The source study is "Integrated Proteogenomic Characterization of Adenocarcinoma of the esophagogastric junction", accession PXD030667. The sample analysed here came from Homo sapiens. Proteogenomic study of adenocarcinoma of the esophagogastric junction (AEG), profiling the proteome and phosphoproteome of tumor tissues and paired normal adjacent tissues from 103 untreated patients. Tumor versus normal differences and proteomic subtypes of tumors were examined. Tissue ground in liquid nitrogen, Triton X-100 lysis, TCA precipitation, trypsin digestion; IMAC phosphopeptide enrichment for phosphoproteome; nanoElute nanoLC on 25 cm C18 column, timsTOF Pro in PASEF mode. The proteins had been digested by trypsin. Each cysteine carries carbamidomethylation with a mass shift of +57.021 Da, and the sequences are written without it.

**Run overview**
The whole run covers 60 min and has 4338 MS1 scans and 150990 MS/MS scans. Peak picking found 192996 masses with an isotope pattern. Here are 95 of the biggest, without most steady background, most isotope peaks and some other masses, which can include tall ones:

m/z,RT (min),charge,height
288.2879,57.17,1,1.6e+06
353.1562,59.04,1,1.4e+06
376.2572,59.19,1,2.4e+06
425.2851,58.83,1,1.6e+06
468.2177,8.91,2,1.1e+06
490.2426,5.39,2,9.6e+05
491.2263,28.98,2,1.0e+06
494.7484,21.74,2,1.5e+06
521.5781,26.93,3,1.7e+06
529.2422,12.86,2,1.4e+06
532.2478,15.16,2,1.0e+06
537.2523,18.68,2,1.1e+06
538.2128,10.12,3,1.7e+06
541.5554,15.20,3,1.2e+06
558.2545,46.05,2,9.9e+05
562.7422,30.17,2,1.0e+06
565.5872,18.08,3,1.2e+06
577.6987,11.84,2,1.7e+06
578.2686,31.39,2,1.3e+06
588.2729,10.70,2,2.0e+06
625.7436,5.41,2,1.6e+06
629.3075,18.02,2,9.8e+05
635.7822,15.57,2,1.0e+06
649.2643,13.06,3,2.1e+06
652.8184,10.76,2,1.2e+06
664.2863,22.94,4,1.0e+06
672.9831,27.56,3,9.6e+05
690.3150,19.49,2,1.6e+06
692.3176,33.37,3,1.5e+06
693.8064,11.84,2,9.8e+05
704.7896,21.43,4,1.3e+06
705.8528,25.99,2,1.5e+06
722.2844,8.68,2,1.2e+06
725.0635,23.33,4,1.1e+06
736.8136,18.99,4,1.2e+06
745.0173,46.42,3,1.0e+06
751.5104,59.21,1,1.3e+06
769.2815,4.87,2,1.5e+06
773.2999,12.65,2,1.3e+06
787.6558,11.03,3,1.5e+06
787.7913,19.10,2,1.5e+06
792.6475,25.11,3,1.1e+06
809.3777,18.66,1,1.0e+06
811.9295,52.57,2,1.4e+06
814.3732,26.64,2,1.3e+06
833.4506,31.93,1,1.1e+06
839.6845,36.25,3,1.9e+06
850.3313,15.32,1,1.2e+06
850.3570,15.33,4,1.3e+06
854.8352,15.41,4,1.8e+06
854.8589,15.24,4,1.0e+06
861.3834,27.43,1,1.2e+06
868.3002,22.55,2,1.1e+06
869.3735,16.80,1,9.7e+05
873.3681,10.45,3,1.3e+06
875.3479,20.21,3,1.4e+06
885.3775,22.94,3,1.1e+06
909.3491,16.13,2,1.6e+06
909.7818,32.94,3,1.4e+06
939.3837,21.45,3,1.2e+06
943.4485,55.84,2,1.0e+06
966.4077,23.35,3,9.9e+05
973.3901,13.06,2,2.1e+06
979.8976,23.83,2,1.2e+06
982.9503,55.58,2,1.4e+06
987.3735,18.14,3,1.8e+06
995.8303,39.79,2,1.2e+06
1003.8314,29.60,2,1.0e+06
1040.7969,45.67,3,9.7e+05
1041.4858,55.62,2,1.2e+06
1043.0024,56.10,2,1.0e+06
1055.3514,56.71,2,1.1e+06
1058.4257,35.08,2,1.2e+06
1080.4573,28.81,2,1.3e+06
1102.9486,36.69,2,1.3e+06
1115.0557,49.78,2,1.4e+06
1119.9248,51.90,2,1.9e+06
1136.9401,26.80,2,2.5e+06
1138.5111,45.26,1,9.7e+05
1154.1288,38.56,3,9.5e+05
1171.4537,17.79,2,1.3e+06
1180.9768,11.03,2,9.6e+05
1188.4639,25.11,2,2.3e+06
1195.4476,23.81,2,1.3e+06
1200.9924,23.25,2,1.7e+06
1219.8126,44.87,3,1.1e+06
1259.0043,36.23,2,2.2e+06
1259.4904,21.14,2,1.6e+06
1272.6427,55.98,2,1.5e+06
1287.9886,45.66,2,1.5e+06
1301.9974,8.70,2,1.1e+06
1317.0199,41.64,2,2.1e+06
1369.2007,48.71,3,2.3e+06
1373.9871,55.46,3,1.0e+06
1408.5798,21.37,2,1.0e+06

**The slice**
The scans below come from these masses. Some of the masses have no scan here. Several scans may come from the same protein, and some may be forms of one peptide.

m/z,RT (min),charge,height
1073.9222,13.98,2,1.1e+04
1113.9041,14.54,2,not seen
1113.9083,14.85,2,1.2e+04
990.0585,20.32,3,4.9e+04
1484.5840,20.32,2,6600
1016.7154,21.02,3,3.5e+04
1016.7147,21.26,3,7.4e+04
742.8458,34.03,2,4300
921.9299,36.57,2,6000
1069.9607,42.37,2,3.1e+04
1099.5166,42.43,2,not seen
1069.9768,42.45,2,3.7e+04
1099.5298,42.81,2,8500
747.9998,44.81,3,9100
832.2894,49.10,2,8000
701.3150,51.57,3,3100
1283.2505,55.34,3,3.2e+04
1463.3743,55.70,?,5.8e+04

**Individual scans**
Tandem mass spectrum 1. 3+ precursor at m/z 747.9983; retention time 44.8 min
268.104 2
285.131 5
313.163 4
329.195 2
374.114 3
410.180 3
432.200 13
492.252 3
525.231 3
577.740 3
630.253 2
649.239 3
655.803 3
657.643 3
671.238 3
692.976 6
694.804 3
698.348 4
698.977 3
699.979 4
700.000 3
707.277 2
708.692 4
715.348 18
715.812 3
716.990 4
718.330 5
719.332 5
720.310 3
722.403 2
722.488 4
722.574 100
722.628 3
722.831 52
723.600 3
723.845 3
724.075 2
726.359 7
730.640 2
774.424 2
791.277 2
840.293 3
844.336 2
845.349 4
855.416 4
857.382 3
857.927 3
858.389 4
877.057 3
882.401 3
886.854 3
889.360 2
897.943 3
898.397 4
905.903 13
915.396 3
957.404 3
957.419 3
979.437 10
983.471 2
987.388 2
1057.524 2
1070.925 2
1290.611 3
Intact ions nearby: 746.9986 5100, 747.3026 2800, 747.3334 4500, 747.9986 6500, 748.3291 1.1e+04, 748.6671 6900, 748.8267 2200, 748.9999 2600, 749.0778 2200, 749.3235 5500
Ranking:
1. FHFPPLDTHS[+79.9663]PTNDVQPGR (confidence 80%)
2. FHFPPLDT[+79.9663]HSPTNDVQPGR (confidence 5%)
The doubt is over which residue is modified.
Peak identities (top candidate): 329.195 is y3, 492.252 is y9^2, 694.804 is y12^2, 857.382 is y15^2, 905.903 is y16^2, 979.437 is y17^2, 285.131 is b2, 432.200 is b3, 957.419 is b16^2, 1290.611 is y12-H3PO4, 720.310 is b12-H2O^2, 715.348 is precursor-H3PO4^3

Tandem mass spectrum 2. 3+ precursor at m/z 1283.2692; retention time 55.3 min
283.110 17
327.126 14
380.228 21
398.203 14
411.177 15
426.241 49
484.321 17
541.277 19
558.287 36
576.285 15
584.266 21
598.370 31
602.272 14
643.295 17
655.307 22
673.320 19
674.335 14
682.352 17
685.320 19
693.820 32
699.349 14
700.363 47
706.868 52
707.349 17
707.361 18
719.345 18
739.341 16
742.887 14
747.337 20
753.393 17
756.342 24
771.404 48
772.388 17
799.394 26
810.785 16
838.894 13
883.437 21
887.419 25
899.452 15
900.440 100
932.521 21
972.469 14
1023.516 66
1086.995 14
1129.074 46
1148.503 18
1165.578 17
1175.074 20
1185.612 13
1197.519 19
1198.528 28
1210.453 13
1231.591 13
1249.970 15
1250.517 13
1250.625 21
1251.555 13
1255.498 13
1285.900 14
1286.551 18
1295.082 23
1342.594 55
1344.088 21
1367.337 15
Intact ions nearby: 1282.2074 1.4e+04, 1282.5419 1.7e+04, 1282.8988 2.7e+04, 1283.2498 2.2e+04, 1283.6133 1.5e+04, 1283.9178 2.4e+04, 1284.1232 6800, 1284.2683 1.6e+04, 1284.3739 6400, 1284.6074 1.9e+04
Ranking:
1. EGGTASVATGPDS[+79.9663]PSPVPLPPGKPALPGADGTPFGCPPGR picked at isotope +2 (confidence 25%)
2. EGGTASVATGPDSPS[+79.9663]PVPLPPGKPALPGADGTPFGCPPGR picked at isotope +2 (confidence 25%)
The doubt is over which residue is modified.
Peak identities (top candidate): 426.241 is y4, 643.295 is y6, 887.419 is y8, 1023.516 is y21^2, 602.272 is b7, 673.320 is b8, 1210.453 is b13, 327.126 is b4-H2O, 584.266 is b7-H2O, 655.307 is b8-H2O, 756.342 is b9-H2O, 1165.578 is b25-H2O^2, 1249.970 is precursor-H3PO4^3, 380.228 is internal PPGK

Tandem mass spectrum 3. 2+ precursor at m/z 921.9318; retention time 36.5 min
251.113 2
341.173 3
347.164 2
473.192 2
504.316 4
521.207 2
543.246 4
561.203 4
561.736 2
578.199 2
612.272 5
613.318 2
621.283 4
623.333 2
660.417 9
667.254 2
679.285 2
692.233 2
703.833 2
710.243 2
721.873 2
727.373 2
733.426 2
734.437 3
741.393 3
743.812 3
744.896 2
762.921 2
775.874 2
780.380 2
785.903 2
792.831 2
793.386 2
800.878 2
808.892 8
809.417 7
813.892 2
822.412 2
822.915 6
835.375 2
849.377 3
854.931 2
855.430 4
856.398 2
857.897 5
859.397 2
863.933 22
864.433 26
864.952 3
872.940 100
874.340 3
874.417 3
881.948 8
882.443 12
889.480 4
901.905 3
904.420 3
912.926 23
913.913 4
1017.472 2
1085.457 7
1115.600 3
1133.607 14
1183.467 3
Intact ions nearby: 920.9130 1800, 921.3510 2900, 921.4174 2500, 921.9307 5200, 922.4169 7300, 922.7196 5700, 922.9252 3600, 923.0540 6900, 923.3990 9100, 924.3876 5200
Ranking:
1. EEQRS[+79.9663]PFNDRFPLK (confidence 90%)
Peak identities: 504.316 is y4, 660.417 is y5, 889.480 is y7, 1133.607 is y9, 543.246 is b4, 710.243 is b5, 743.812 is b11^2, 1115.600 is y9-H2O, 612.272 is b5-H3PO4, 692.233 is b5-H2O, 856.398 is b7-H3PO4, 1085.457 is b9-H3PO4, 621.283 is b10-H3PO4^2, 872.940 is precursor-H3PO4^2, 912.926 is precursor-H2O^2

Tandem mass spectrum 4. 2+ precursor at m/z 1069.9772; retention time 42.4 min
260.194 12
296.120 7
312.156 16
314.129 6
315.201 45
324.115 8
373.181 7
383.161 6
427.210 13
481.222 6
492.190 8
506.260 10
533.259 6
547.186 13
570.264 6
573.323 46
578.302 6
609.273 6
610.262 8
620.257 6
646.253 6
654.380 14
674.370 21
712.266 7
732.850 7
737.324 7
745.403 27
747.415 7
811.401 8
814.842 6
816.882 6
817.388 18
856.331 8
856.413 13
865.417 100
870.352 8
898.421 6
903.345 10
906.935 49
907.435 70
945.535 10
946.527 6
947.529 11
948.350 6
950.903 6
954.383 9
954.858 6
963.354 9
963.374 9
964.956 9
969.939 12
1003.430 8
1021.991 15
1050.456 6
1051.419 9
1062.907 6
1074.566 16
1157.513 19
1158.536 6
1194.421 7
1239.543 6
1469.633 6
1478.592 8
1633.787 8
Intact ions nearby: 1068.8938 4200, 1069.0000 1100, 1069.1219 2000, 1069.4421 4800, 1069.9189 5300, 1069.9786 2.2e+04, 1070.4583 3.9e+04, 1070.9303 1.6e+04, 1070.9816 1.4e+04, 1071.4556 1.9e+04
Ranking:
1. IDT[+79.9663]PPACTEESIATPSEIK (confidence 95%)
Peak identities: 260.194 is y2, 573.323 is y5, 674.370 is y6, 745.403 is y7, 945.535 is y9, 1074.566 is y10, 732.850 is y13^2, 816.882 is y15^2, 865.417 is y16^2, 1194.421 is b10, 856.413 is y16-H2O^2, 906.935 is y17-H3PO4^2, 312.156 is b3-H3PO4, 506.260 is b5-H3PO4, 737.324 is b7-H3PO4, 907.435 is y17-H3PO4^2 isotope

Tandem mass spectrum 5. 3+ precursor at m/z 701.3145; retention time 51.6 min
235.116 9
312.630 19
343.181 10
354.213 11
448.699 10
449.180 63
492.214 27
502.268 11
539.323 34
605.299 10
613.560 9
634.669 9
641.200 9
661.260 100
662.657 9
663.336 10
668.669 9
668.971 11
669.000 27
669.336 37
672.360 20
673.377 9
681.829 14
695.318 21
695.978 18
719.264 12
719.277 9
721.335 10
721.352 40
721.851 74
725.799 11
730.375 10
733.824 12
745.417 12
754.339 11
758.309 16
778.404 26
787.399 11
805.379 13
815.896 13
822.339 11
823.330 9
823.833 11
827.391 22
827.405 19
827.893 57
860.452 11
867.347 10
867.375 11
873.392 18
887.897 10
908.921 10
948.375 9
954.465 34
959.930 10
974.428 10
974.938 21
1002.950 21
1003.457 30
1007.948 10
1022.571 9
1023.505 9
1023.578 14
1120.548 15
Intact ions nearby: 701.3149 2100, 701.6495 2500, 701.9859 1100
Ranking:
1. PGMYPDPHSPFAVS[+79.9663]PIPGR (confidence 99%)
Peak identities: 539.323 is y5, 805.379 is y7, 1023.505 is y9, 1120.548 is y10, 721.352 is y13^2, 827.391 is y15^2, 908.921 is y16^2, 974.428 is y17^2, 1002.950 is y18^2, 668.971 is y18^3, 449.180 is b4, 661.260 is b6, 758.309 is b7, 787.399 is y7-H2O, 354.213 is y7-H3PO4^2, 1022.571 is y10-H3PO4, 672.360 is y13-H3PO4^2, 778.404 is y15-H3PO4^2, 668.669 is precursor-H3PO4^3, 695.318 is precursor-H2O^3, 974.938 is y17^2 isotope, 1003.457 is y18^2 isotope

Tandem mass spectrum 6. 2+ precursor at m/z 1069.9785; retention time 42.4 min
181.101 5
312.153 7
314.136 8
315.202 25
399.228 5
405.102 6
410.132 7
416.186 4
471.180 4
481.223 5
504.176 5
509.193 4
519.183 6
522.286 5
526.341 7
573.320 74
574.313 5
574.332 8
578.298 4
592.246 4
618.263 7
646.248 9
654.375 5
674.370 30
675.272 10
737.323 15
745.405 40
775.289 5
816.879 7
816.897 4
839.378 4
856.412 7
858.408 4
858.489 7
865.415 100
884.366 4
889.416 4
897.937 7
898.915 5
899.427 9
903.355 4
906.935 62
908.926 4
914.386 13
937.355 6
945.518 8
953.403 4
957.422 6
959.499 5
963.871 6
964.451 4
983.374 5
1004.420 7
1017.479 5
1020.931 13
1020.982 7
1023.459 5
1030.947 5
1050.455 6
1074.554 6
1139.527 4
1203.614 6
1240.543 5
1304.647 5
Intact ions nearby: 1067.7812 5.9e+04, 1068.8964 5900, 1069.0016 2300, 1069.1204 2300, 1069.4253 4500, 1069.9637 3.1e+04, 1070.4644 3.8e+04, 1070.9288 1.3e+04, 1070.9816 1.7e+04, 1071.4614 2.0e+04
The same precursor as scan 4 and at about the same time. Shared peaks include that scan's y5, y6, y7, y9, y10, y15^2 and y16^2.
Ranking:
1. IDT[+79.9663]PPACTEESIATPSEIK (confidence 99%)
Peak identities: 573.320 is y5, 674.370 is y6, 745.405 is y7, 858.489 is y8, 945.518 is y9, 1074.554 is y10, 1203.614 is y11, 1304.647 is y12, 816.897 is y15^2, 865.415 is y16^2, 410.132 is b3, 675.272 is b6, 856.412 is y16-H2O^2, 906.935 is y17-H3PO4^2, 964.451 is y18-H3PO4^2, 1004.420 is y18-H2O^2, 312.153 is b3-H3PO4, 737.323 is b7-H3PO4, 1020.982 is precursor-H3PO4^2

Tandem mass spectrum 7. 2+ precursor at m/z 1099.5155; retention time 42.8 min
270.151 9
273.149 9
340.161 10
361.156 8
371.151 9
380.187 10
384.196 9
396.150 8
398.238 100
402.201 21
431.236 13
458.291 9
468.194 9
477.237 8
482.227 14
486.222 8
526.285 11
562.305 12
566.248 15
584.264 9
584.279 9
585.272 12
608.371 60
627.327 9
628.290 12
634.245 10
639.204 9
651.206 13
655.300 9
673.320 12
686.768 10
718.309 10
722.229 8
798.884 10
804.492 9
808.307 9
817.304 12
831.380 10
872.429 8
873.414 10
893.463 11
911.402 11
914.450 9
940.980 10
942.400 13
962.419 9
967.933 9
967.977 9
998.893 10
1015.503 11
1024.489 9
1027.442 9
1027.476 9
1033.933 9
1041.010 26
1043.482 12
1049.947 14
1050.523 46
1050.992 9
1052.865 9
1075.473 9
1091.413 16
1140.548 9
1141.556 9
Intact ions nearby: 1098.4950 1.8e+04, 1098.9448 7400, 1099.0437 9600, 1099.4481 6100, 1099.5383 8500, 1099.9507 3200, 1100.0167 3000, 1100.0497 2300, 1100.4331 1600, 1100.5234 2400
Ranking:
1. EGGTASVATGPDSPS[+79.9663]PVPLPPGK (confidence 40%)
2. EGGTASVATGPDS[+79.9663]PSPVPLPPGK (confidence 30%)
The doubt is over which residue is modified.
Peak identities (top candidate): 398.238 is y4, 608.371 is y6, 804.492 is y8, 798.884 is y16^2, 673.320 is b8, 831.380 is b10, 584.264 is b7-H2O, 655.300 is b8-H2O, 1050.523 is precursor-H3PO4^2, 371.151 is internal TGPD

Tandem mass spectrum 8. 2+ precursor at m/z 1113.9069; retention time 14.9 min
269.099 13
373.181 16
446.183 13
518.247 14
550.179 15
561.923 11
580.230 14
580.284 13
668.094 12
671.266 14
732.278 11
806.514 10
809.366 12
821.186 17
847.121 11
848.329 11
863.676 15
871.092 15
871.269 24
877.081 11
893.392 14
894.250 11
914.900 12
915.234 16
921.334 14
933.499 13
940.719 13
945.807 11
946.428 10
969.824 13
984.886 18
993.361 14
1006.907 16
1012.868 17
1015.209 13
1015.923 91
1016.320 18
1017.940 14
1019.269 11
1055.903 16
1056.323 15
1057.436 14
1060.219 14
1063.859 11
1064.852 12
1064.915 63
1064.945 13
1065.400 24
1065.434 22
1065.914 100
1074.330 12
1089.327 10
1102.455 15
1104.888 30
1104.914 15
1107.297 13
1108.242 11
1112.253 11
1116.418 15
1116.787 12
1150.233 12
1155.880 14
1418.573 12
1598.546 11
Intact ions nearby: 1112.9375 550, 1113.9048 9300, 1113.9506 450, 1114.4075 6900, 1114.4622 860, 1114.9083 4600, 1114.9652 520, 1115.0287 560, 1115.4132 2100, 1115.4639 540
Ranking:
1. S[+79.9663]DREETES[+79.9663]SEGEEAAAGGGAK (confidence 25%)
2. S[+79.9663]DREETESS[+79.9663]EGEEAAAGGGAK (confidence 20%)
3. S[+79.9663]DREET[+79.9663]ESSEGEEAAAGGGAK (confidence 10%)
The doubt is over which residue is modified.
Peak identities (top candidate): 1598.546 is b14-H3PO4, 1064.915 is precursor-H3PO4^2, 1104.914 is precursor-H2O^2

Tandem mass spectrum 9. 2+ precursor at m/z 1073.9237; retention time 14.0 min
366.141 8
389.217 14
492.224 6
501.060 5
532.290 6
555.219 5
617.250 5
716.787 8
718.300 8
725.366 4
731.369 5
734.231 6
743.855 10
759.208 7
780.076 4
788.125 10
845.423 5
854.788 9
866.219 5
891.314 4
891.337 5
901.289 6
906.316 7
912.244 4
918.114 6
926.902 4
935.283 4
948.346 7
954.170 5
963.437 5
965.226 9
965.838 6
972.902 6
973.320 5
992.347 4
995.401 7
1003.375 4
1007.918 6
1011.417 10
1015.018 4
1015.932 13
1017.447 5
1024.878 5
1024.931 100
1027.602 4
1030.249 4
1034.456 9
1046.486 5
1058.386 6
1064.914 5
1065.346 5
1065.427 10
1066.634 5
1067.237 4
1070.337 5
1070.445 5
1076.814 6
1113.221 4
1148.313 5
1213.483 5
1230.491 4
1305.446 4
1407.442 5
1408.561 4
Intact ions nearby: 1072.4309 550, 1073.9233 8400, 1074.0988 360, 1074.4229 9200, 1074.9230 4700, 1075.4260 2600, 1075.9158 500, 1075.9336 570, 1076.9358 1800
Ranking:
1. SDREETESS[+79.9663]EGEEAAAGGGAK (confidence 70%)
2. SDREETES[+79.9663]SEGEEAAAGGGAK (confidence 20%)
The doubt is over which residue is modified.
Peak identities (top candidate): 389.217 is y5, 731.369 is y9, 1046.486 is y12, 1213.483 is y13, 972.902 is y19^2, 617.250 is b5, 718.300 is b6, 992.347 is b20-NH3^2, 1024.931 is precursor-H3PO4^2, 1064.914 is precursor-H2O^2, 1065.427 is precursor-NH3^2

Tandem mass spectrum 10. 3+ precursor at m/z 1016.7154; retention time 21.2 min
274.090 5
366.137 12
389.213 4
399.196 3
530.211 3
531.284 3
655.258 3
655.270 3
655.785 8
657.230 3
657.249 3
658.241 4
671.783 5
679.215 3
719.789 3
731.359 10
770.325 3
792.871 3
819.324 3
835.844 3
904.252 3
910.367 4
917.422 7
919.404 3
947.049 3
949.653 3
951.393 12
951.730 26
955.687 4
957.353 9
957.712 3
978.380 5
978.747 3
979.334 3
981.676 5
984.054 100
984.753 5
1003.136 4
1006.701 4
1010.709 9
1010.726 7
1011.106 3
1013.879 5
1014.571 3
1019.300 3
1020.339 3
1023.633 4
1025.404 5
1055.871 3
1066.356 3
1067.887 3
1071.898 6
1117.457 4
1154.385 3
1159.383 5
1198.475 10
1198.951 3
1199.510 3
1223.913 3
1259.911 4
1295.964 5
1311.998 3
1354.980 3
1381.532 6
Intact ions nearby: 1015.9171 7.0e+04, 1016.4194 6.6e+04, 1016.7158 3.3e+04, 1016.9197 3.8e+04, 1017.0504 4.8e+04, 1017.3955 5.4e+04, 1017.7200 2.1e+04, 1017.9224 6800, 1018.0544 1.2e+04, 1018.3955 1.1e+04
Ranking:
1. LVEDERS[+79.9663]DREETES[+79.9663]S[+79.9663]EGEEAAAGGGAK (confidence 50%)
2. LVEDERS[+79.9663]DREET[+79.9663]ES[+79.9663]SEGEEAAAGGGAK (confidence 10%)
3. LVEDERS[+79.9663]DREET[+79.9663]ESS[+79.9663]EGEEAAAGGGAK (confidence 5%)
The doubt is over which residue is modified.
Peak identities (top candidate): 389.213 is y5, 531.284 is y7, 731.359 is y9, 917.422 is y11, 655.270 is b10^2, 719.789 is b11^2, 770.325 is b12^2, 1066.356 is b16^2, 1159.383 is b18^2, 1223.913 is b19^2, 984.054 is precursor-H3PO4^3, 1010.709 is precursor-H2O^3

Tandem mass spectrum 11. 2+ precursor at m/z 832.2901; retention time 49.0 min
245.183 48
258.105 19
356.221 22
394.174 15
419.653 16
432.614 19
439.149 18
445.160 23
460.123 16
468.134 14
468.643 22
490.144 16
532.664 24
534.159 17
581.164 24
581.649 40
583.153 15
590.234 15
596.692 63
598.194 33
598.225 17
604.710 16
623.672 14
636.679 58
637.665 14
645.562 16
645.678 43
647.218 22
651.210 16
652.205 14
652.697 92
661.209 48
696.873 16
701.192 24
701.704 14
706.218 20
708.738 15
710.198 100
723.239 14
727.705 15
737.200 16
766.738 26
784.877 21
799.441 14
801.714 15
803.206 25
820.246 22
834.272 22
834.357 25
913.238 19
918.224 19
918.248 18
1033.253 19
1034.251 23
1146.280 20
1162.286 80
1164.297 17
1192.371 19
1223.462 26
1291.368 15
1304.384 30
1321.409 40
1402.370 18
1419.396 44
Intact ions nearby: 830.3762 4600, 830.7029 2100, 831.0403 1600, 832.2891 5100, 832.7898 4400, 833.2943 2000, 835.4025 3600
Ranking:
1. QGPS[+79.9663]GS[+79.9663]EDDEQELL (confidence 90%)
Peak identities: 245.183 is y2, 803.206 is b7, 918.224 is b8, 1033.253 is b9, 1162.286 is b10, 1419.396 is b12, 356.221 is y3-H2O, 820.246 is b8-H3PO4, 1192.371 is b11-H3PO4, 1321.409 is b12-H3PO4, 1402.370 is b12-NH3, 1034.251 is b9 isotope

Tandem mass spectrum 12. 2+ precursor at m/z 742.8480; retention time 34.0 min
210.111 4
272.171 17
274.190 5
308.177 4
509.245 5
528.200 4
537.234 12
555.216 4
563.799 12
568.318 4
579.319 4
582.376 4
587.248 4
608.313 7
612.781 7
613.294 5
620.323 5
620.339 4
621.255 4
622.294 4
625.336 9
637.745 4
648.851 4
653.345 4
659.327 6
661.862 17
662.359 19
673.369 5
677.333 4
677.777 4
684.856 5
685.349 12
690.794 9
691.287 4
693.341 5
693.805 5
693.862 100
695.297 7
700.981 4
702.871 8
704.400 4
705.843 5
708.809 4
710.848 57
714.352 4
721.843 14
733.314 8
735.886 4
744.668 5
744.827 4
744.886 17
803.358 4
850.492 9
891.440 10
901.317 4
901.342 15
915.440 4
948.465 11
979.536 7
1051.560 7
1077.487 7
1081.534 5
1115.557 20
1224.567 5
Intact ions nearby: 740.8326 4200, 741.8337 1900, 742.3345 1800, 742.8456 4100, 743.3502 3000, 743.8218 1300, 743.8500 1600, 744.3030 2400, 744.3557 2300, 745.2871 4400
Ranking:
1. M[+15.9949]IFEGPNKLS[+79.9663]PR (confidence 99%)
Peak identities: 272.171 is y2, 891.440 is y7, 948.465 is y8, 1077.487 is y9, 1224.567 is y10, 612.781 is y10^2, 537.234 is b4, 582.376 is y5-H3PO4, 850.492 is y8-H3PO4, 979.536 is y9-H3PO4, 563.799 is y10-H3PO4^2, 620.339 is y11-H3PO4^2, 915.440 is b8-H2O, 1115.557 is b10-H3PO4, 693.862 is precursor-H3PO4^2, 710.848 is precursor-CH4SO^2

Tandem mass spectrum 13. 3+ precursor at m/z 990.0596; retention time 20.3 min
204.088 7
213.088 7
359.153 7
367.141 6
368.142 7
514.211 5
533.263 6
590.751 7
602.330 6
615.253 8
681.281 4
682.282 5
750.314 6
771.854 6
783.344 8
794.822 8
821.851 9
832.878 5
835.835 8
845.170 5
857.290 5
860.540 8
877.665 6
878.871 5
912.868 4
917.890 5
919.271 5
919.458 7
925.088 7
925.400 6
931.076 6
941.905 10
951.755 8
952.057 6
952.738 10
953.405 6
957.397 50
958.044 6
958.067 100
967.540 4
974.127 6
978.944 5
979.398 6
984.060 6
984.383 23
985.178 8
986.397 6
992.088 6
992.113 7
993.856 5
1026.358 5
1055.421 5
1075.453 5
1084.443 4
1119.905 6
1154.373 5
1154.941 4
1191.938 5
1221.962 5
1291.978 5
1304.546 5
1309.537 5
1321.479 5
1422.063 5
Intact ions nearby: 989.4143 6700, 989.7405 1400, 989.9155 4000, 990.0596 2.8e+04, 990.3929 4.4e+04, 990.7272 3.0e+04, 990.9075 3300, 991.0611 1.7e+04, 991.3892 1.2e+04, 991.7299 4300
Ranking:
1. LVEDERS[+79.9663]DREETES[+79.9663]SEGEEAAAGGGAK (confidence 20%)
2. LVEDERS[+79.9663]DREETESS[+79.9663]EGEEAAAGGGAK (confidence 15%)
3. LVEDERS[+79.9663]DREET[+79.9663]ESSEGEEAAAGGGAK (confidence 15%)
4. LVEDERSDREETES[+79.9663]S[+79.9663]EGEEAAAGGGAK (confidence 5%)
The doubt is over which residue is modified.
Peak identities (top candidate): 602.330 is y8, 1191.938 is y22^2, 590.751 is b9^2, 1309.537 is b10, 1026.358 is b16^2, 912.868 is b15-H3PO4^2, 957.397 is precursor-H3PO4^3, 984.060 is precursor-H2O^3, 984.383 is precursor-NH3^3

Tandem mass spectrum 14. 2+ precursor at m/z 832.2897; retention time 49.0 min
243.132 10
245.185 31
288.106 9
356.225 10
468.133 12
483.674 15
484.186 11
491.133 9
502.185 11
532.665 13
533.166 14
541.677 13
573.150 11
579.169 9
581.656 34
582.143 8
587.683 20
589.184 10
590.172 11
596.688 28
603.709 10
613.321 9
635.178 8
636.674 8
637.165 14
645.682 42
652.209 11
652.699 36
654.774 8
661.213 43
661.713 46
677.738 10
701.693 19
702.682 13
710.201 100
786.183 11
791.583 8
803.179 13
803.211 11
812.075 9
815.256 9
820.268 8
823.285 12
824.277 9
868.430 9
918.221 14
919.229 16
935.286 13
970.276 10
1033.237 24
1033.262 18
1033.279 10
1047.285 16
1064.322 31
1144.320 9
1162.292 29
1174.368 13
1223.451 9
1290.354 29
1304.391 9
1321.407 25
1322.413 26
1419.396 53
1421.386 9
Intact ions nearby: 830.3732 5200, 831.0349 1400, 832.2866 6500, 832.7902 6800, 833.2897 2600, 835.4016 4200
Same precursor as scan 11 and at about the same time. Recurring here: scan 11's b7, b8, b9, b10, b12 and y2.
Ranking:
1. QGPS[+79.9663]GS[+79.9663]EDDEQELL (confidence 90%)
Peak identities: 245.185 is y2, 803.211 is b7, 918.221 is b8, 1033.262 is b9, 1162.292 is b10, 1290.354 is b11, 1419.396 is b12, 356.225 is y3-H2O, 613.321 is y5-H2O, 786.183 is b7-NH3, 935.286 is b9-H3PO4, 1064.322 is b10-H3PO4, 1321.407 is b12-H3PO4, 823.285 is precursor-H2O^2, 919.229 is b8 isotope, 1322.413 is b12-H3PO4 isotope

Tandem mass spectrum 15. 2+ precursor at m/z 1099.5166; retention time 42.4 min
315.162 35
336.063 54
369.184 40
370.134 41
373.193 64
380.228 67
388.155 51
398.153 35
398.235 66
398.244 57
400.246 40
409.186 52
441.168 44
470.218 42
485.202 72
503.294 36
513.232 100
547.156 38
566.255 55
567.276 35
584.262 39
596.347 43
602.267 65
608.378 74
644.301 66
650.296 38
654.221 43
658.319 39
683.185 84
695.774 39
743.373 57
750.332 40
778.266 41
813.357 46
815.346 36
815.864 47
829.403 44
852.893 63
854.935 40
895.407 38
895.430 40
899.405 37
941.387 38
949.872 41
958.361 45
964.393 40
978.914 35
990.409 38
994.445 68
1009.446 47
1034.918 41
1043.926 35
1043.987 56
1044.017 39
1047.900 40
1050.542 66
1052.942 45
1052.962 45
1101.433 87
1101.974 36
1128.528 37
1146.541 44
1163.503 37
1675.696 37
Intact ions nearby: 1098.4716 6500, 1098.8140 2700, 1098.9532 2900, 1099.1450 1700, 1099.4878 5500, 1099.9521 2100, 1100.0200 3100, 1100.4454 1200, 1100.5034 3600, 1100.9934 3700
Ranking:
1. EGGTASVATGPDSPS[+79.9663]PVPLPPGK (confidence 20%)
2. EGGTASVAT[+79.9663]GPDSPSPVPLPPGK (confidence 15%)
3. EGGTASVATGPDS[+79.9663]PSPVPLPPGK (confidence 15%)
4. EGGTAS[+79.9663]VATGPDSPSPVPLPPGK (confidence 10%)
The doubt is over which residue is modified.
Peak identities (top candidate): 398.244 is y4, 608.378 is y6, 602.267 is b7, 380.228 is y4-H2O, 485.202 is b6-H2O, 584.262 is b7-H2O, 1050.542 is precursor-H3PO4^2

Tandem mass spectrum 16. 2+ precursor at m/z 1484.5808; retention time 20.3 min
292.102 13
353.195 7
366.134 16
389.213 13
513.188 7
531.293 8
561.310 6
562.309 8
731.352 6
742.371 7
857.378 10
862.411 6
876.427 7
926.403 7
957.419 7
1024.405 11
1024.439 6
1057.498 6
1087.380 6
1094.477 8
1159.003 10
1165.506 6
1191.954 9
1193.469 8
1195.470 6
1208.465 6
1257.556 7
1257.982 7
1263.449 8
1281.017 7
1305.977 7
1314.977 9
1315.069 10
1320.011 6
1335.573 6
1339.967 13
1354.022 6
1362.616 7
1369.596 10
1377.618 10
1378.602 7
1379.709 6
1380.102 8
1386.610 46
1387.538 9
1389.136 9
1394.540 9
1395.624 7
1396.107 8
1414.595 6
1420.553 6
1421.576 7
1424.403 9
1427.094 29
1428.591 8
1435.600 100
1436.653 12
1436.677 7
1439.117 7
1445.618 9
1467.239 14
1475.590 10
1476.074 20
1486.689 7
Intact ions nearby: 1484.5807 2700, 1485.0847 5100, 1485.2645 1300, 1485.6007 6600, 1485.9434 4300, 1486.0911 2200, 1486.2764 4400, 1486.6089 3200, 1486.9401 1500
Ranking:
1. LVEDERS[+79.9663]DREETESS[+79.9663]EGEEAAAGGGAK (confidence 30%)
2. LVEDERS[+79.9663]DREETES[+79.9663]SEGEEAAAGGGAK (confidence 20%)
The doubt is over which residue is modified.
Peak identities (top candidate): 389.213 is y5, 531.293 is y7, 1191.954 is y22^2, 742.371 is b6, 1024.405 is b8, 1195.470 is y13-H2O, 1435.600 is precursor-H3PO4^2, 1475.590 is precursor-H2O^2, 1476.074 is precursor-NH3^2

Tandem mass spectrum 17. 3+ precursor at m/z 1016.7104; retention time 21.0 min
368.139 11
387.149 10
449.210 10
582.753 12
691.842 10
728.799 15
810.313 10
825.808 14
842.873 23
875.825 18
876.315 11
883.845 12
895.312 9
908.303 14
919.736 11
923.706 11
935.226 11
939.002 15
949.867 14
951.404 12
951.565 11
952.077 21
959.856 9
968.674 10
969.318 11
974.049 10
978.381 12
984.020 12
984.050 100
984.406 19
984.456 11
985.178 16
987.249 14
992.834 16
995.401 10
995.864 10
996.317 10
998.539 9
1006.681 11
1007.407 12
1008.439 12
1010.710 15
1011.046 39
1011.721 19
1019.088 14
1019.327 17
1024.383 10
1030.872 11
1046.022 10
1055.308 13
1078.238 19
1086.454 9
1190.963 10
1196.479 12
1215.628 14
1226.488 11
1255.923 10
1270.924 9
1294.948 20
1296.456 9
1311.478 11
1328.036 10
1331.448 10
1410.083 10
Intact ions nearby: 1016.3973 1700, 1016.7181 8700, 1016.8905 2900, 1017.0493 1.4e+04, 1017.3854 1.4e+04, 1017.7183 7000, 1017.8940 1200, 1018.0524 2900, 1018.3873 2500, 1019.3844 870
Ranking:
1. LVEDERS[+79.9663]DREETES[+79.9663]S[+79.9663]EGEEAAAGGGAK (confidence 20%)
2. LVEDERS[+79.9663]DREET[+79.9663]ESS[+79.9663]EGEEAAAGGGAK (confidence 10%)
3. LVEDERS[+79.9663]DREET[+79.9663]ES[+79.9663]SEGEEAAAGGGAK (confidence 10%)
4. LVEDERSDREET[+79.9663]ES[+79.9663]S[+79.9663]EGEEAAAGGGAK (confidence 5%)
The doubt is over which residue is modified.
Peak identities (top candidate): 1296.456 is y23^2, 1024.383 is b8, 1294.948 is b21^2, 992.834 is b15-H2O^2, 984.050 is precursor-H3PO4^3, 1010.710 is precursor-H2O^3, 1011.046 is precursor-NH3^3, 387.149 is internal GEEA

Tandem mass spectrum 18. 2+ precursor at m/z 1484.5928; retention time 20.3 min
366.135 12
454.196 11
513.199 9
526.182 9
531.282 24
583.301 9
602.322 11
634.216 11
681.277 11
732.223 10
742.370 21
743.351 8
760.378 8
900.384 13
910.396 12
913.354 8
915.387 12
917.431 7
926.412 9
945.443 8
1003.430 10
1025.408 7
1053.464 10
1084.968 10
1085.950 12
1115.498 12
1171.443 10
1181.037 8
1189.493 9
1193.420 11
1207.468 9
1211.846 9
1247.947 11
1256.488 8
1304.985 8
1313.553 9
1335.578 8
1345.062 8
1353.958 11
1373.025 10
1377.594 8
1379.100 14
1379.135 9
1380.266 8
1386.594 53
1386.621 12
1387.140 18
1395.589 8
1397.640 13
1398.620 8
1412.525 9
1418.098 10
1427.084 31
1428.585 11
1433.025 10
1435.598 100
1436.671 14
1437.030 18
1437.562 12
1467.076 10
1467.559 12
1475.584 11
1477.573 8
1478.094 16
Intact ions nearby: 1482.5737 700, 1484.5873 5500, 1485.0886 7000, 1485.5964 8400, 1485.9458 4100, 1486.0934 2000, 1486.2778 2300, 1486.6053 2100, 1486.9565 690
Ranking:
1. LVEDERS[+79.9663]DREETESS[+79.9663]EGEEAAAGGGAK (confidence 40%)
2. LVEDERS[+79.9663]DREETES[+79.9663]SEGEEAAAGGGAK (confidence 35%)
3. LVEDERSDREETES[+79.9663]S[+79.9663]EGEEAAAGGGAK (confidence 5%)
The doubt is over which residue is modified.
Peak identities (top candidate): 531.282 is y7, 602.322 is y8, 917.431 is y11, 1256.488 is y23^2, 742.370 is b6, 1115.498 is y13-H3PO4, 1412.525 is y15-NH3, 1207.468 is y23-H3PO4^2, 1247.947 is y23-NH3^2, 1304.985 is y24-H2O^2, 926.412 is b8-H3PO4, 1435.598 is precursor-H3PO4^2, 1475.584 is precursor-H2O^2

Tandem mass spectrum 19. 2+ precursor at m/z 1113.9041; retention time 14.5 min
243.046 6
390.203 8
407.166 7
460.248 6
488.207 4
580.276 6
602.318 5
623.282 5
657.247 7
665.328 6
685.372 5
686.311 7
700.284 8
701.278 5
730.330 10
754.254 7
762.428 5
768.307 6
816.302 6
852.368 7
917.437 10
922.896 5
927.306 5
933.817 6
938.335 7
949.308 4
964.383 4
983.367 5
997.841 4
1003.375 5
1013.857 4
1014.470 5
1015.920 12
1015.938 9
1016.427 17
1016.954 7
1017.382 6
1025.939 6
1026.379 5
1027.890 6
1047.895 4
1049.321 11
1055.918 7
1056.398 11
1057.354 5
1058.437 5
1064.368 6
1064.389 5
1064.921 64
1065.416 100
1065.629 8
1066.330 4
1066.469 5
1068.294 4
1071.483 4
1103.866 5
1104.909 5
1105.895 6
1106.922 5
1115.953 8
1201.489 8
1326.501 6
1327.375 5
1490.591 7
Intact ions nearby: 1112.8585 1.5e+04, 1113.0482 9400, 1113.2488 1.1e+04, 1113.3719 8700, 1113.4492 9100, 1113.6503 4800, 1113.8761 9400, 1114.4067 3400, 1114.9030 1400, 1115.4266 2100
Ranking:
1. S[+79.9663]DREETES[+79.9663]SEGEEAAAGGGAK (confidence 35%)
2. S[+79.9663]DREETESS[+79.9663]EGEEAAAGGGAK (confidence 30%)
3. SDREET[+79.9663]ES[+79.9663]SEGEEAAAGGGAK (confidence 10%)
4. SDREET[+79.9663]ESS[+79.9663]EGEEAAAGGGAK (confidence 10%)
The doubt is over which residue is modified.
Peak identities (top candidate): 460.248 is y6, 602.318 is y8, 917.437 is y11, 927.306 is b7, 964.383 is y19-NH3^2, 700.284 is b6-H3PO4, 1064.921 is precursor-H3PO4^2, 1104.909 is precursor-H2O^2, 1065.416 is precursor-H3PO4^2 isotope

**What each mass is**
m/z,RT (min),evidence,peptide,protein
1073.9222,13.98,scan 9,SDREETESS[+79.9663]EGEEAAAGGGAK (site uncertain),CERS2
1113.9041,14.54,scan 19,S[+79.9663]DREETES[+79.9663]SEGEEAAAGGGAK (site uncertain),CERS2
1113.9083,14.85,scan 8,S[+79.9663]DREETES[+79.9663]SEGEEAAAGGGAK (only a guess),"CERS2, if the peptide is right"
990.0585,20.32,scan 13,LVEDERS[+79.9663]DREETES[+79.9663]SEGEEAAAGGGAK (only a guess),"CERS2, if the peptide is right"
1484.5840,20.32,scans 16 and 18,LVEDERS[+79.9663]DREETESS[+79.9663]EGEEAAAGGGAK (only a guess),"CERS2, if the peptide is right"
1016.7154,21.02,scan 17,LVEDERS[+79.9663]DREETES[+79.9663]S[+79.9663]EGEEAAAGGGAK (only a guess),"CERS2, if the peptide is right"
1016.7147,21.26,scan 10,LVEDERS[+79.9663]DREETES[+79.9663]S[+79.9663]EGEEAAAGGGAK (only a guess),"CERS2, if the peptide is right"
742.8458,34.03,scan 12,M[+15.9949]IFEGPNKLS[+79.9663]PR,PCF11
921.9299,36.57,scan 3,EEQRS[+79.9663]PFNDRFPLK,PCF11
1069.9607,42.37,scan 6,IDT[+79.9663]PPACTEESIATPSEIK,PCF11
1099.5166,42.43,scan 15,EGGTASVATGPDSPS[+79.9663]PVPLPPGK (only a guess),"SAMD1, if the peptide is right"
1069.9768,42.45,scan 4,IDT[+79.9663]PPACTEESIATPSEIK,PCF11
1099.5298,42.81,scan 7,EGGTASVATGPDSPS[+79.9663]PVPLPPGK (only a guess),"SAMD1, if the peptide is right"
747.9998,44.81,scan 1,FHFPPLDTHS[+79.9663]PTNDVQPGR (site uncertain),ETV3
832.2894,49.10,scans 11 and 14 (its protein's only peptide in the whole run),QGPS[+79.9663]GS[+79.9663]EDDEQELL,SLC9A8 (rests on one peptide)
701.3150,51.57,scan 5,PGMYPDPHSPFAVS[+79.9663]PIPGR,ETV3
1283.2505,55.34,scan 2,EGGTASVATGPDS[+79.9663]PSPVPLPPGKPALPGADGTPFGCPPGR picked at isotope +2 (only a guess),"SAMD1, if the peptide is right"
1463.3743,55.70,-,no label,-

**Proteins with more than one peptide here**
- Scans 1 and 5: 2 peptides of ETS translocation variant 3 (ETV3, P41162). These scans cover residues 150-168 and 237-255 of its 512 residues.
- Scans 3, 4, 6 and 12: 3 peptides of Pre-mRNA cleavage complex 2 protein Pcf11 (PCF11, O94913). These scans cover residues 701-714, 768-779 and 1528-1546 of its 1555 residues.